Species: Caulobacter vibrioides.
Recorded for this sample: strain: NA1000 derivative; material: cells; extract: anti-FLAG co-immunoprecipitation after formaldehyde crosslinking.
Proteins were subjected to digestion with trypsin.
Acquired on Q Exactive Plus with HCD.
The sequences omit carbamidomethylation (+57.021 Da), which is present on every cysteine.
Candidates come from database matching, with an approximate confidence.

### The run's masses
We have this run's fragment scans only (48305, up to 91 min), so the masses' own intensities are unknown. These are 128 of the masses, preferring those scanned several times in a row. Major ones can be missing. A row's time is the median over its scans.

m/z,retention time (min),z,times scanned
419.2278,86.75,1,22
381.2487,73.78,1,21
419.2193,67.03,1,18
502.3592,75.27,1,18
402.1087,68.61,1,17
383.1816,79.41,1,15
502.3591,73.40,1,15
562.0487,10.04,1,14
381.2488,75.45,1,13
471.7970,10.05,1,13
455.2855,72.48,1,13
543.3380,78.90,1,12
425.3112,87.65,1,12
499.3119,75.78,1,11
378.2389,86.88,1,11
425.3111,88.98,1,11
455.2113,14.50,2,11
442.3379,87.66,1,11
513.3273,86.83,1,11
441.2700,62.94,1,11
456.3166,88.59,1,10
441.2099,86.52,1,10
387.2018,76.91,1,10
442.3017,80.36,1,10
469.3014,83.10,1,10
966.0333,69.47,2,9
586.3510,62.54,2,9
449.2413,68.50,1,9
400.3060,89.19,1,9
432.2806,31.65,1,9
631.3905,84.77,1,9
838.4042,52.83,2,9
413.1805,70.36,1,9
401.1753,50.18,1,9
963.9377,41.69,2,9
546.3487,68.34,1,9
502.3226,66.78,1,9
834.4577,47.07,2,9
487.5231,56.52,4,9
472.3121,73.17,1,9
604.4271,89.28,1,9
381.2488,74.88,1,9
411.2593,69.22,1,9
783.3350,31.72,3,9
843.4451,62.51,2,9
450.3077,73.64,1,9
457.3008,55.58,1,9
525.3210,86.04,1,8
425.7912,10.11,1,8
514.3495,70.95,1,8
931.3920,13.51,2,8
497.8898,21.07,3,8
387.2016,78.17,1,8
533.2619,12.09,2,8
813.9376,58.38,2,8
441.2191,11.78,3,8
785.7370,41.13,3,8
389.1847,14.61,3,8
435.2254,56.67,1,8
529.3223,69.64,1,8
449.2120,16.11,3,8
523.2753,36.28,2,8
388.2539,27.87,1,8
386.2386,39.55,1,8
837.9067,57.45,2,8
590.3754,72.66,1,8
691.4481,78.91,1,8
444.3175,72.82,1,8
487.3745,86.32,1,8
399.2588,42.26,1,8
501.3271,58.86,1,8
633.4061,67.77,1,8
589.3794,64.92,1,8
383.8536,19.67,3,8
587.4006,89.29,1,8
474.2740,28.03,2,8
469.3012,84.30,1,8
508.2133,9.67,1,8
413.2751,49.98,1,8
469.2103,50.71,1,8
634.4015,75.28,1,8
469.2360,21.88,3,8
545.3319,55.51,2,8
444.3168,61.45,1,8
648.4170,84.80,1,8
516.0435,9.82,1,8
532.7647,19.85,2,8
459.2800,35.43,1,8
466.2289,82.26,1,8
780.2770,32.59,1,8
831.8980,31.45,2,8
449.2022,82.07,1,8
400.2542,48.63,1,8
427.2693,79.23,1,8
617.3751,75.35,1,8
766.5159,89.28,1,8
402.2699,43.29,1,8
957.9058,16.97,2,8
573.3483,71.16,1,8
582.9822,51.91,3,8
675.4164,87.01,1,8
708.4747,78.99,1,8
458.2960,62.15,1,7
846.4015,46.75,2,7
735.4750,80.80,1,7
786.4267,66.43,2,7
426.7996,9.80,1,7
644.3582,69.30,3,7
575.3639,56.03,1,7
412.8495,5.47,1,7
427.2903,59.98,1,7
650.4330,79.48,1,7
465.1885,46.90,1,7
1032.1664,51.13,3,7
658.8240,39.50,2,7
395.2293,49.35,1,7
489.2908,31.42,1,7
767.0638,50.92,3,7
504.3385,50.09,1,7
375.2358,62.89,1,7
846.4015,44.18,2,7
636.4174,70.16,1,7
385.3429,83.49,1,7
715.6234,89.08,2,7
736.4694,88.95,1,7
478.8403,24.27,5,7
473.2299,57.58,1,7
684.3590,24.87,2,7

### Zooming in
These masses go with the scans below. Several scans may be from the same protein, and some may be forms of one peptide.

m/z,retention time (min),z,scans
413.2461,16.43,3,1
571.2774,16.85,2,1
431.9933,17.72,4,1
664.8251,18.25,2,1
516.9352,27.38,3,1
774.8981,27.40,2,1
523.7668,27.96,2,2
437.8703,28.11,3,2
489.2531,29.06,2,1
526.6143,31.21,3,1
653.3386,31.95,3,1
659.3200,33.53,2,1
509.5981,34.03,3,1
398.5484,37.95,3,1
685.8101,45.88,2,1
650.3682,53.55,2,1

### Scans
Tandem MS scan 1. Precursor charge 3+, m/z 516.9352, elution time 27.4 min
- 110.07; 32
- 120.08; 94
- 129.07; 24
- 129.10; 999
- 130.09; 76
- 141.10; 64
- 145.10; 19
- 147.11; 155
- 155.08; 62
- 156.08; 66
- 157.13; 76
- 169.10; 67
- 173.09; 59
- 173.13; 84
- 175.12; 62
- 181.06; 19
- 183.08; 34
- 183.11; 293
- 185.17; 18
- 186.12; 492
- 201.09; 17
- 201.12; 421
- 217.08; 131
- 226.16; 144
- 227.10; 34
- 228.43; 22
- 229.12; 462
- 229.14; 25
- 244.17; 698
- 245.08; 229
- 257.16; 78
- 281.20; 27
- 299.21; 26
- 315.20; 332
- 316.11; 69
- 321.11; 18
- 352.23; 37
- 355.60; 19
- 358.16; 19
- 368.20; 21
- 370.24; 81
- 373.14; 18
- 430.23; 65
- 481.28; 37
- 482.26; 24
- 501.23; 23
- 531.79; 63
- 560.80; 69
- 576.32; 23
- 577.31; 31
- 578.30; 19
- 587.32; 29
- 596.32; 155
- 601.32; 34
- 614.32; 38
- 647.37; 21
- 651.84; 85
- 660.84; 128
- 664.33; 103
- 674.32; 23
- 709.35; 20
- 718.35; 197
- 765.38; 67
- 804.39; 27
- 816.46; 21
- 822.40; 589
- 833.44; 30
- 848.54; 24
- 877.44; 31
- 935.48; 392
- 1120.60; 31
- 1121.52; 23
Candidates, best first: {"LDEAGKLGTSFDAPK": "99%"}
Source protein: Molybdopterin-guanine dinucleotide biosynthesis protein A (CCNA_02098, A0A0H3C9I1)
Assigned peaks: 120.08 -> Imm-F, 129.07 -> internal AG, 129.10 -> y1-H2O, 130.09 -> y1-NH3, 141.10 -> internal AP-CO, 147.11 -> y1, 169.10 -> internal AP, 173.09 -> internal EA-CO, 183.08 -> internal EA-H2O, 186.12 -> internal GK, 201.09 -> internal EA, 201.12 -> a2, 217.08 -> internal DE-CO, 226.16 -> y2-H2O, 229.12 -> b2, 244.17 -> y2, 245.08 -> internal DE, 257.16 -> internal AGK, 299.21 -> internal GKL, 315.20 -> y3, 316.11 -> internal DEA, 358.16 -> b3, 370.24 -> internal AGKL, 373.14 -> internal DEAG, 430.23 -> y4, 560.80 -> y11²⁺, 577.31 -> y5, 587.32 -> y12-H2O²⁺, 596.32 -> y12²⁺, 614.32 -> b6, 651.84 -> y13-H2O²⁺, 660.84 -> y13²⁺, 664.33 -> y6, 709.35 -> y14-H2O²⁺, 718.35 -> y14²⁺, 765.38 -> y7, 804.39 -> y8-H2O, 822.40 -> y8, 935.48 -> y9, 1120.60 -> y11

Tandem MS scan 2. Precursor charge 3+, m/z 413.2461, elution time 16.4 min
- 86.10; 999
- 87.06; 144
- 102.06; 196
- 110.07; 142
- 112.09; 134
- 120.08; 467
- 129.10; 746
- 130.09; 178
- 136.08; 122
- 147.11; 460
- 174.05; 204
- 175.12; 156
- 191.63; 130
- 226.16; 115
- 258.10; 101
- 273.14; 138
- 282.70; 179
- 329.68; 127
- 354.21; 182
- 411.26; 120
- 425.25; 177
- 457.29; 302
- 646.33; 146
Candidates, best first: {"RKPPLDAALEK": "99%"}
Source protein: Conserved hypothetical cytosolic protein (CCNA_00380, A0A0H3C5R2)
Assigned peaks: 86.10 -> Imm-L/I, 102.06 -> Imm-E, 112.09 -> Imm-R-NH3, 129.10 -> y1-H2O, 130.09 -> y1-NH3, 147.11 -> y1, 191.63 -> b3²⁺, 354.21 -> b6²⁺, 425.25 -> b8²⁺, 646.33 -> y6

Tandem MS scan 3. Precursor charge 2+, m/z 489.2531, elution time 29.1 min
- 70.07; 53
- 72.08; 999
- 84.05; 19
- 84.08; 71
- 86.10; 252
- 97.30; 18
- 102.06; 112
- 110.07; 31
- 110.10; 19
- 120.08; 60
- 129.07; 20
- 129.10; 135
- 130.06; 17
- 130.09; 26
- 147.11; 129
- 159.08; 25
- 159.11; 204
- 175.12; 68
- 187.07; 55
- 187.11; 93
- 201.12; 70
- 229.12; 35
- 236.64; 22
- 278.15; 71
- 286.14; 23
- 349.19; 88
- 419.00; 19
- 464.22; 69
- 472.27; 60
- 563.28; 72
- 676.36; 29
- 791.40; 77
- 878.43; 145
Candidates, best first: {"VSDIVDAMK": "99%"}
Source protein: DNA topoisomerase 1 (topA, A0A0H3CA12)
Assigned peaks: 72.08 -> Imm-V, 84.08 -> Imm-K-NH3, 86.10 -> Imm-L/I, 129.10 -> y1-H2O, 130.09 -> y1-NH3, 147.11 -> y1, 159.08 -> internal DA-CO, 159.11 -> a2, 187.07 -> internal DA, 187.11 -> b2, 201.12 -> internal DI-CO, 229.12 -> internal DI, 278.15 -> y2, 286.14 -> internal VDA, 349.19 -> y3, 464.22 -> y4, 563.28 -> y5, 676.36 -> y6, 791.40 -> y7, 878.43 -> y8

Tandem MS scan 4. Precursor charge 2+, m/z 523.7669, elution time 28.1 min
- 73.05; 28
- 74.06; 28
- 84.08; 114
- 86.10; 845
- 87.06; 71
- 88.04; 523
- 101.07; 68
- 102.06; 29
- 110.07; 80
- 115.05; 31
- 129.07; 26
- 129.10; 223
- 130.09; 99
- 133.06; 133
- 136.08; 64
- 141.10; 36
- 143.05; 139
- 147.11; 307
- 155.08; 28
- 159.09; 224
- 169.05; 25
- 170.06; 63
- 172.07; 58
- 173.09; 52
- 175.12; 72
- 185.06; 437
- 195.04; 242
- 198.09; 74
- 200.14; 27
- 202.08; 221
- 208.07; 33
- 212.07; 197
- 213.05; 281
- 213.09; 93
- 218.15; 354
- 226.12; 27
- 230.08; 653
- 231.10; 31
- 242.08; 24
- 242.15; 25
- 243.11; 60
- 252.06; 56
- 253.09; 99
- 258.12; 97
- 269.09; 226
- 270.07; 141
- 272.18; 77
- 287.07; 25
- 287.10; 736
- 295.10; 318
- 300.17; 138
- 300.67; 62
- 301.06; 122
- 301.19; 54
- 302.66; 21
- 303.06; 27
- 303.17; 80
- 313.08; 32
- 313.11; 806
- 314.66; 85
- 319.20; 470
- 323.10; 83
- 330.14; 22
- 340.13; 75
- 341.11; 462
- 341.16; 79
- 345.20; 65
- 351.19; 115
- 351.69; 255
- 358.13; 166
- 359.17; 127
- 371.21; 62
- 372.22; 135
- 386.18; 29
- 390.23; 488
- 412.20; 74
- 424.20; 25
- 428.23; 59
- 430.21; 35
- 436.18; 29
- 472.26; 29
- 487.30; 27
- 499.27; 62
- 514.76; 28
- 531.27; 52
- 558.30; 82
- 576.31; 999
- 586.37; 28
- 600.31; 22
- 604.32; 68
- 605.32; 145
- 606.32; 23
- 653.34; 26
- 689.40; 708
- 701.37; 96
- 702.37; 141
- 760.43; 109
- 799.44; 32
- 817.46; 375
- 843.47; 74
Candidates, best first: {"DNGAIWATAK": "99%"}
Source protein: Flagellin FljK (fljK, P18913) (or a close relative)
Assigned peaks: 74.06 -> Imm-T, 84.08 -> Imm-K-NH3, 86.10 -> Imm-L/I, 87.06 -> Imm-N, 88.04 -> a1, 101.07 -> internal GA-CO, 129.07 -> internal GA, 129.10 -> y1-H2O, 130.09 -> y1-NH3, 147.11 -> y1, 155.08 -> internal AT-H2O, 159.09 -> Imm-W, 172.07 -> internal NG, 173.09 -> internal AT, 200.14 -> y2-H2O, 202.08 -> a2, 212.07 -> b2-H2O, 213.05 -> b2-NH3, 218.15 -> y2, 230.08 -> b2, 242.15 -> internal GAI, 243.11 -> internal NGA, 258.12 -> internal WA, 269.09 -> b3-H2O, 270.07 -> b3-NH3, 272.18 -> internal IW-CO, 287.10 -> b3, 300.17 -> internal IW, 301.19 -> y3-H2O, 319.20 -> y3, 330.14 -> a4, 340.13 -> b4-H2O, 341.11 -> b4-NH3, 341.16 -> internal WAT-H2O, 345.20 -> y6²⁺, 358.13 -> b4, 359.17 -> internal WAT, 371.21 -> internal AIW, 372.22 -> y4-H2O, 390.23 -> y4, 428.23 -> internal GAIW, 430.21 -> internal WATA, 472.26 -> internal IWAT, 514.76 -> precursor-H2O²⁺, 558.30 -> y5-H2O, 576.31 -> y5, 689.40 -> y6, 760.43 -> y7, 799.44 -> y8-H2O, 817.46 -> y8

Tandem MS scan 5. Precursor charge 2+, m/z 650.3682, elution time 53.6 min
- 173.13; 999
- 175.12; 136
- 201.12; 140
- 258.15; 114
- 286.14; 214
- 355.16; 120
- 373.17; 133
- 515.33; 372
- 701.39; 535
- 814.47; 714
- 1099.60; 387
Candidates, best first: {"SIDGLIADGLVAR": "99%"}
Source protein: MarR-family transcriptional regulator (CCNA_01271, A0A0H3C6Y2)
Assigned peaks: 173.13 -> a2, 175.12 -> y1, 201.12 -> b2, 286.14 -> internal IDG, 355.16 -> b4-H2O, 373.17 -> b4, 515.33 -> y5, 701.39 -> y7, 814.47 -> y8, 1099.60 -> y11

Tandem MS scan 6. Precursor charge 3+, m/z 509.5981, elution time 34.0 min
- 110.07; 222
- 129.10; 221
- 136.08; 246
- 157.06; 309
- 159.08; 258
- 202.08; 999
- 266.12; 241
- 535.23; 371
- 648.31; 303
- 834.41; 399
Candidates, best first: {"SNLAGHLSVLEACR": "90%"}
Source protein: UDP-N-acetylglucosamine 4-epimerase (CCNA_02463, A0A0H3CC61)
Assigned peaks: 110.07 -> Imm-H, 202.08 -> b2, 266.12 -> internal AGH, 535.23 -> y4, 648.31 -> y5, 834.41 -> y7

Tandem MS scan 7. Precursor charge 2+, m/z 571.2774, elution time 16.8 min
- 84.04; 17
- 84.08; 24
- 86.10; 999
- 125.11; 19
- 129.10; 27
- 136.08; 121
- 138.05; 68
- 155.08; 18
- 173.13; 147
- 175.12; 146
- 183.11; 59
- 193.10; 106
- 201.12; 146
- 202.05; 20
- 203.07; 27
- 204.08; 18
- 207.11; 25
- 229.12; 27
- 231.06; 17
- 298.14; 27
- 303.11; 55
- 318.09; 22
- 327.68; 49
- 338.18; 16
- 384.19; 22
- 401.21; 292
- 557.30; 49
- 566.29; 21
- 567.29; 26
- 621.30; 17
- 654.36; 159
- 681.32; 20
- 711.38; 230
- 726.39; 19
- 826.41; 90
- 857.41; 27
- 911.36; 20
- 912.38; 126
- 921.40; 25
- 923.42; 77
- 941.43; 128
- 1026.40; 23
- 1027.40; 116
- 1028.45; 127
Candidates, best first: {"LSDDGPGVPER": "99%"}
Source protein: histidine kinase (cenK, A0A0H3C509)
Assigned peaks: 84.04 -> Imm-E-H2O, 86.10 -> Imm-L/I, 155.08 -> internal GP, 173.13 -> a2, 175.12 -> y1, 183.11 -> b2-H2O, 201.12 -> b2, 203.07 -> internal SD, 231.06 -> internal DD, 298.14 -> b3-H2O, 318.09 -> internal SDD, 327.68 -> y6²⁺, 384.19 -> y3-NH3, 401.21 -> y3, 557.30 -> y5, 654.36 -> y6, 711.38 -> y7, 826.41 -> y8, 923.42 -> y9-H2O, 941.43 -> y9

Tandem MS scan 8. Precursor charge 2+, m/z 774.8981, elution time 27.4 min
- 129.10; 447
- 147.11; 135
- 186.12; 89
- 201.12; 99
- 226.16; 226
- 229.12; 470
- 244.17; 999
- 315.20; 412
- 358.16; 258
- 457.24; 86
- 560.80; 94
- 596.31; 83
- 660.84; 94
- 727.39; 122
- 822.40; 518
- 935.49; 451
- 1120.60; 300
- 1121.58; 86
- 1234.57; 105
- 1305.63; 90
Same neutral mass as scan 1, in a different charge state and at about the same time. The peaks in common include scan 1's y2, y3, y8, y9, y11, y11²⁺, y12²⁺ and y13²⁺.
Candidates, best first: {"LDEAGKLGTSFDAPK": "99%"}
Source protein: Molybdopterin-guanine dinucleotide biosynthesis protein A (CCNA_02098, A0A0H3C9I1)
Assigned peaks: 129.10 -> y1-H2O, 147.11 -> y1, 186.12 -> internal GK, 201.12 -> a2, 226.16 -> y2-H2O, 229.12 -> b2, 244.17 -> y2, 315.20 -> y3, 358.16 -> b3, 560.80 -> y11²⁺, 596.31 -> y12²⁺, 660.84 -> y13²⁺, 727.39 -> b7, 822.40 -> y8, 935.49 -> y9, 1120.60 -> y11, 1305.63 -> b13

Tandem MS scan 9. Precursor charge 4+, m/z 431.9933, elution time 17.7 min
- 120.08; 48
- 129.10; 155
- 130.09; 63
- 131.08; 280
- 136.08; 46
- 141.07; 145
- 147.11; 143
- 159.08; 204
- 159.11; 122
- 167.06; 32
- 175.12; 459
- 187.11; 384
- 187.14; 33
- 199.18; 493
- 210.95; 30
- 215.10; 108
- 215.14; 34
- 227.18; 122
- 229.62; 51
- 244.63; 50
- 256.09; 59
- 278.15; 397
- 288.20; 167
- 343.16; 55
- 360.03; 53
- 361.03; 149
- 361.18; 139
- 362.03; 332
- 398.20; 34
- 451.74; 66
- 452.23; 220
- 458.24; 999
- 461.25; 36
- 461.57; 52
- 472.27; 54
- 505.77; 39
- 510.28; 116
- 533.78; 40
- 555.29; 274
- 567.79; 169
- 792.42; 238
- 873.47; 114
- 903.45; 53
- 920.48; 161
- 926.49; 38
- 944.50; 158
Candidates, best first: {"ILSKDKEATLAPPGER": "90%"}
Source protein: Outer membrane protein assembly factor BamD (bamD, Q9A6U9)
Assigned peaks: 175.12 -> y1, 187.14 -> internal TL-CO, 199.18 -> a2, 215.14 -> internal TL, 227.18 -> b2, 229.62 -> y4²⁺, 278.15 -> y5²⁺, 361.18 -> y3, 458.24 -> y4, 555.29 -> y5

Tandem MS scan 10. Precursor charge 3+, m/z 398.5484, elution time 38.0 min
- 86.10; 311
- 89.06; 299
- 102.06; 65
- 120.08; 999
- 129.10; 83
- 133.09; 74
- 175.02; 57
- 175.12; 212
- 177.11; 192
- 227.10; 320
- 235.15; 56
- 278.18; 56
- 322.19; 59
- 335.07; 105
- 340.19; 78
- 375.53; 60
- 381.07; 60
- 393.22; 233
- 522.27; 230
Candidates, best first: {"GKPEIFEAFR": "90%"}
Source protein: Multifunctional fatty acid oxidation complex subunit alpha FadJ (fadJ, A0A0H3CEI3)
Assigned peaks: 86.10 -> Imm-L/I, 102.06 -> Imm-E, 120.08 -> Imm-F, 133.09 -> b3-H2O²⁺, 175.12 -> y1, 227.10 -> internal PE, 322.19 -> y2, 340.19 -> internal PEI, 393.22 -> y3, 522.27 -> y4

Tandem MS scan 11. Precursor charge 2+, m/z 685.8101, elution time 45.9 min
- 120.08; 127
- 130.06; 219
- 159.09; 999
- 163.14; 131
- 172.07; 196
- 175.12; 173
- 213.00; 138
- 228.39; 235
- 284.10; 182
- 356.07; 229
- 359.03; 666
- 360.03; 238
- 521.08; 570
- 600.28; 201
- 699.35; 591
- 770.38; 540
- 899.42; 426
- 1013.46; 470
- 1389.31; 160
Candidates, best first: {"GNWNEAVDYFR": "99%"}
Source protein: Outer membrane protein assembly factor BamD (bamD, Q9A6U9)
Assigned peaks: 120.08 -> Imm-F, 159.09 -> Imm-W, 172.07 -> b2, 175.12 -> y1, 600.28 -> y4, 699.35 -> y5, 770.38 -> y6, 899.42 -> y7, 1013.46 -> y8

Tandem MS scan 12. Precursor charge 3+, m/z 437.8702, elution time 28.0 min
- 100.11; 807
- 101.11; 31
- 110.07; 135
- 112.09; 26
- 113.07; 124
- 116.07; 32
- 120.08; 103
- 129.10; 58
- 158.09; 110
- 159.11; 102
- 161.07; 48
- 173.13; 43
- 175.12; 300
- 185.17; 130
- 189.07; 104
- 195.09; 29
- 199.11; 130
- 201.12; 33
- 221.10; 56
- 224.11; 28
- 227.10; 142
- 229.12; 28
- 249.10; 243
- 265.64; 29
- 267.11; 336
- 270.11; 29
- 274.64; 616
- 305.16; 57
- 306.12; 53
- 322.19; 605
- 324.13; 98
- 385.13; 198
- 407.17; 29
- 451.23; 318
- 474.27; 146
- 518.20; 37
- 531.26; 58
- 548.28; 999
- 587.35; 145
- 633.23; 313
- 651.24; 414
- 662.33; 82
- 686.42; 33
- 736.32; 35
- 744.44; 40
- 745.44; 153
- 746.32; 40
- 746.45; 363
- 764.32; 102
Candidates, best first: {"EHGPDDLPEFR": "99%"}
Source protein: Molybdopterin-guanine dinucleotide biosynthesis protein A (CCNA_02098, A0A0H3C9I1)
Assigned peaks: 110.07 -> Imm-H, 112.09 -> Imm-R-NH3, 120.08 -> Imm-F, 158.09 -> y1-NH3, 175.12 -> y1, 195.09 -> internal HG, 199.11 -> internal PE-CO, 201.12 -> internal DL-CO, 227.10 -> internal PE, 229.12 -> internal DL, 249.10 -> b2-H2O, 265.64 -> y4-H2O²⁺, 267.11 -> b2, 270.11 -> internal GPD, 274.64 -> y4²⁺, 305.16 -> y2-NH3, 306.12 -> b3-H2O, 322.19 -> y2, 324.13 -> b3, 385.13 -> internal GPDD, 407.17 -> internal HGPD, 451.23 -> y3, 518.20 -> b5-H2O, 531.26 -> y4-NH3, 548.28 -> y4, 633.23 -> b6-H2O, 651.24 -> b6, 736.32 -> a7, 764.32 -> b7

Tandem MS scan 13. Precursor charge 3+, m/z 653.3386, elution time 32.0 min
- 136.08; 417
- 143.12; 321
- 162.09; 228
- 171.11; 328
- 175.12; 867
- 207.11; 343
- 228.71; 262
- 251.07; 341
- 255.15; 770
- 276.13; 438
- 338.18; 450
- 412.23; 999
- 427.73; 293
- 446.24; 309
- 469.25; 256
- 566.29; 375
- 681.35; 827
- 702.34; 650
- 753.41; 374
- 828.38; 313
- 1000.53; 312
Candidates, best first: {"RSPAPPFTTSTLQQEAAR": "90%"}
Source protein: DNA topoisomerase 1 (topA, A0A0H3CA12)
Assigned peaks: 175.12 -> y1, 255.15 -> b5²⁺, 412.23 -> b4, 427.73 -> b8²⁺, 446.24 -> y4, 469.25 -> b9-H2O²⁺, 702.34 -> y6, 753.41 -> b7

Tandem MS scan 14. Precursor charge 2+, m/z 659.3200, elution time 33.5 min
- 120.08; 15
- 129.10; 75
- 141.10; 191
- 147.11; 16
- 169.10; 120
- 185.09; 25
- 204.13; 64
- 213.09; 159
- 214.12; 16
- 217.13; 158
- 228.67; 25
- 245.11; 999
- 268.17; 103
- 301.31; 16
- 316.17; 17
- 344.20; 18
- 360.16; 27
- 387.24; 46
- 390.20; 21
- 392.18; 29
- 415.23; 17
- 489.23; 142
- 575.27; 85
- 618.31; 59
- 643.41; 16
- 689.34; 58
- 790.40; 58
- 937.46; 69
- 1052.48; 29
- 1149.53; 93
Candidates, best first: {"PAPDFTAIDADGK": "99%"}
Source protein: Thiol-disulfide isomerase and thioredoxin (CCNA_00220, A0A0H3C425)
Assigned peaks: 120.08 -> Imm-F, 129.10 -> y1-H2O, 141.10 -> a2, 147.11 -> y1, 169.10 -> b2, 204.13 -> y2, 360.16 -> internal PDF, 390.20 -> y4, 575.27 -> y11²⁺, 618.31 -> y6, 689.34 -> y7, 790.40 -> y8, 937.46 -> y9, 1052.48 -> y10, 1149.53 -> y11

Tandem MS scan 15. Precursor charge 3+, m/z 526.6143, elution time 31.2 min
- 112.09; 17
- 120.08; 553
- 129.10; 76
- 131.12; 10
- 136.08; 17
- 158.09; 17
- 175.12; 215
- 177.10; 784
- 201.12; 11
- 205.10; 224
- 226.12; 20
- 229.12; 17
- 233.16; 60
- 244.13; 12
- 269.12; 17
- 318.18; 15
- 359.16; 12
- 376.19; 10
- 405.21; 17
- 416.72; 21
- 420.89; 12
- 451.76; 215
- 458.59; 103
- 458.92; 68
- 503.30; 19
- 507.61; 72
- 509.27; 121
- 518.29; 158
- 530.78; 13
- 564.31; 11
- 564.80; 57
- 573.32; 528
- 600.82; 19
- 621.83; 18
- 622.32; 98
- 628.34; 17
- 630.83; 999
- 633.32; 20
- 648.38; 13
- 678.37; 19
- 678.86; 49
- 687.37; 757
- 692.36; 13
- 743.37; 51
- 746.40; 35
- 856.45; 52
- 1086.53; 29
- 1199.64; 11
Candidates, best first: {"GFIDKDRLDLTER": "99%"}
Source protein: DUF3606 domain-containing protein (CCNA_00428, A0A0H3C5V9)
Assigned peaks: 112.09 -> Imm-R-NH3, 120.08 -> Imm-F, 158.09 -> y1-NH3, 175.12 -> y1, 177.10 -> a2, 201.12 -> internal ID-CO, 205.10 -> b2, 229.12 -> internal ID, 244.13 -> internal DK, 318.18 -> b3, 359.16 -> internal DKD, 405.21 -> y3, 416.72 -> b7²⁺, 420.89 -> y10³⁺, 451.76 -> y7²⁺, 458.59 -> y11³⁺, 507.61 -> y12³⁺, 509.27 -> y8²⁺, 518.29 -> y4, 530.78 -> b9²⁺, 564.31 -> y9-H2O²⁺, 564.80 -> y9-NH3²⁺, 573.32 -> y9²⁺, 621.83 -> y10-H2O²⁺, 622.32 -> y10-NH3²⁺, 630.83 -> y10²⁺, 633.32 -> y5, 678.37 -> y11-H2O²⁺, 678.86 -> y11-NH3²⁺, 687.37 -> y11²⁺, 746.40 -> y6

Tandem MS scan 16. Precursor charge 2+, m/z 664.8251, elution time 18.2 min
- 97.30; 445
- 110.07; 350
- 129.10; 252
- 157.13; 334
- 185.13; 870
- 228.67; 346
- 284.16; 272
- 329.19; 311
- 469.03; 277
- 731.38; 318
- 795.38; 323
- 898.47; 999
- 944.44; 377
Candidates, best first: {"LAAEGDQDLSPGR": "90%"}
Source protein: RND family efflux transporter, MFP subunit (CCNA_00979, A0A0H3C6V7)
Assigned peaks: 157.13 -> a2, 185.13 -> b2, 329.19 -> y3, 944.44 -> y9

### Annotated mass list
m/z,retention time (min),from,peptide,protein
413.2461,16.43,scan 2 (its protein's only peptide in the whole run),RKPPLDAALEK,Conserved hypothetical cytosolic protein (A0A0H3C5R2) (rests on one peptide)
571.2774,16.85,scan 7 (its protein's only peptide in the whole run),LSDDGPGVPER,cenK (rests on one peptide)
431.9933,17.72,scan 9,ILSKDKEATLAPPGER,bamD
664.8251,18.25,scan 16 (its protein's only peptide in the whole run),LAAEGDQDLSPGR,"RND family efflux transporter, MFP subunit (A0A0H3C6V7) (rests on one peptide)"
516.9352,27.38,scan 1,LDEAGKLGTSFDAPK,Molybdopterin-guanine dinucleotide biosynthesis protein A (A0A0H3C9I1)
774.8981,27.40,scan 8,LDEAGKLGTSFDAPK,Molybdopterin-guanine dinucleotide biosynthesis protein A (A0A0H3C9I1)
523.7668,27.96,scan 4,DNGAIWATAK,fljK (or a close relative)
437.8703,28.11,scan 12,EHGPDDLPEFR,Molybdopterin-guanine dinucleotide biosynthesis protein A (A0A0H3C9I1)
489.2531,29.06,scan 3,VSDIVDAMK,topA
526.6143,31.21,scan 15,GFIDKDRLDLTER,DUF3606 domain-containing protein (A0A0H3C5V9)
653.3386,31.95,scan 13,RSPAPPFTTSTLQQEAAR,topA
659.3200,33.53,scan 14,PAPDFTAIDADGK,Thiol-disulfide isomerase and thioredoxin (A0A0H3C425)
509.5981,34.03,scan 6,SNLAGHLSVLEACR,UDP-N-acetylglucosamine 4-epimerase (A0A0H3CC61)
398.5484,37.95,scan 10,GKPEIFEAFR,fadJ
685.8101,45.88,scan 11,GNWNEAVDYFR,bamD
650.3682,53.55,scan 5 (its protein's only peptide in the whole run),SIDGLIADGLVAR,MarR-family transcriptional regulator (A0A0H3C6Y2) (rests on one peptide)

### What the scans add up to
- Scans 1, 8 and 12: 2 peptides of Molybdopterin-guanine dinucleotide biosynthesis protein A (CCNA_02098, A0A0H3C9I1). These scans cover residues 154-164 and 264-278 of its 298 residues.
- Scans 3 and 13: 2 peptides of DNA topoisomerase 1 (topA, A0A0H3CA12). These scans cover residues 62-70 and 253-270 of its 899 residues.
- Scans 9 and 11: 2 peptides of Outer membrane protein assembly factor BamD (bamD, Q9A6U9). These scans cover residues 55-65 and 278-293 of its 305 residues.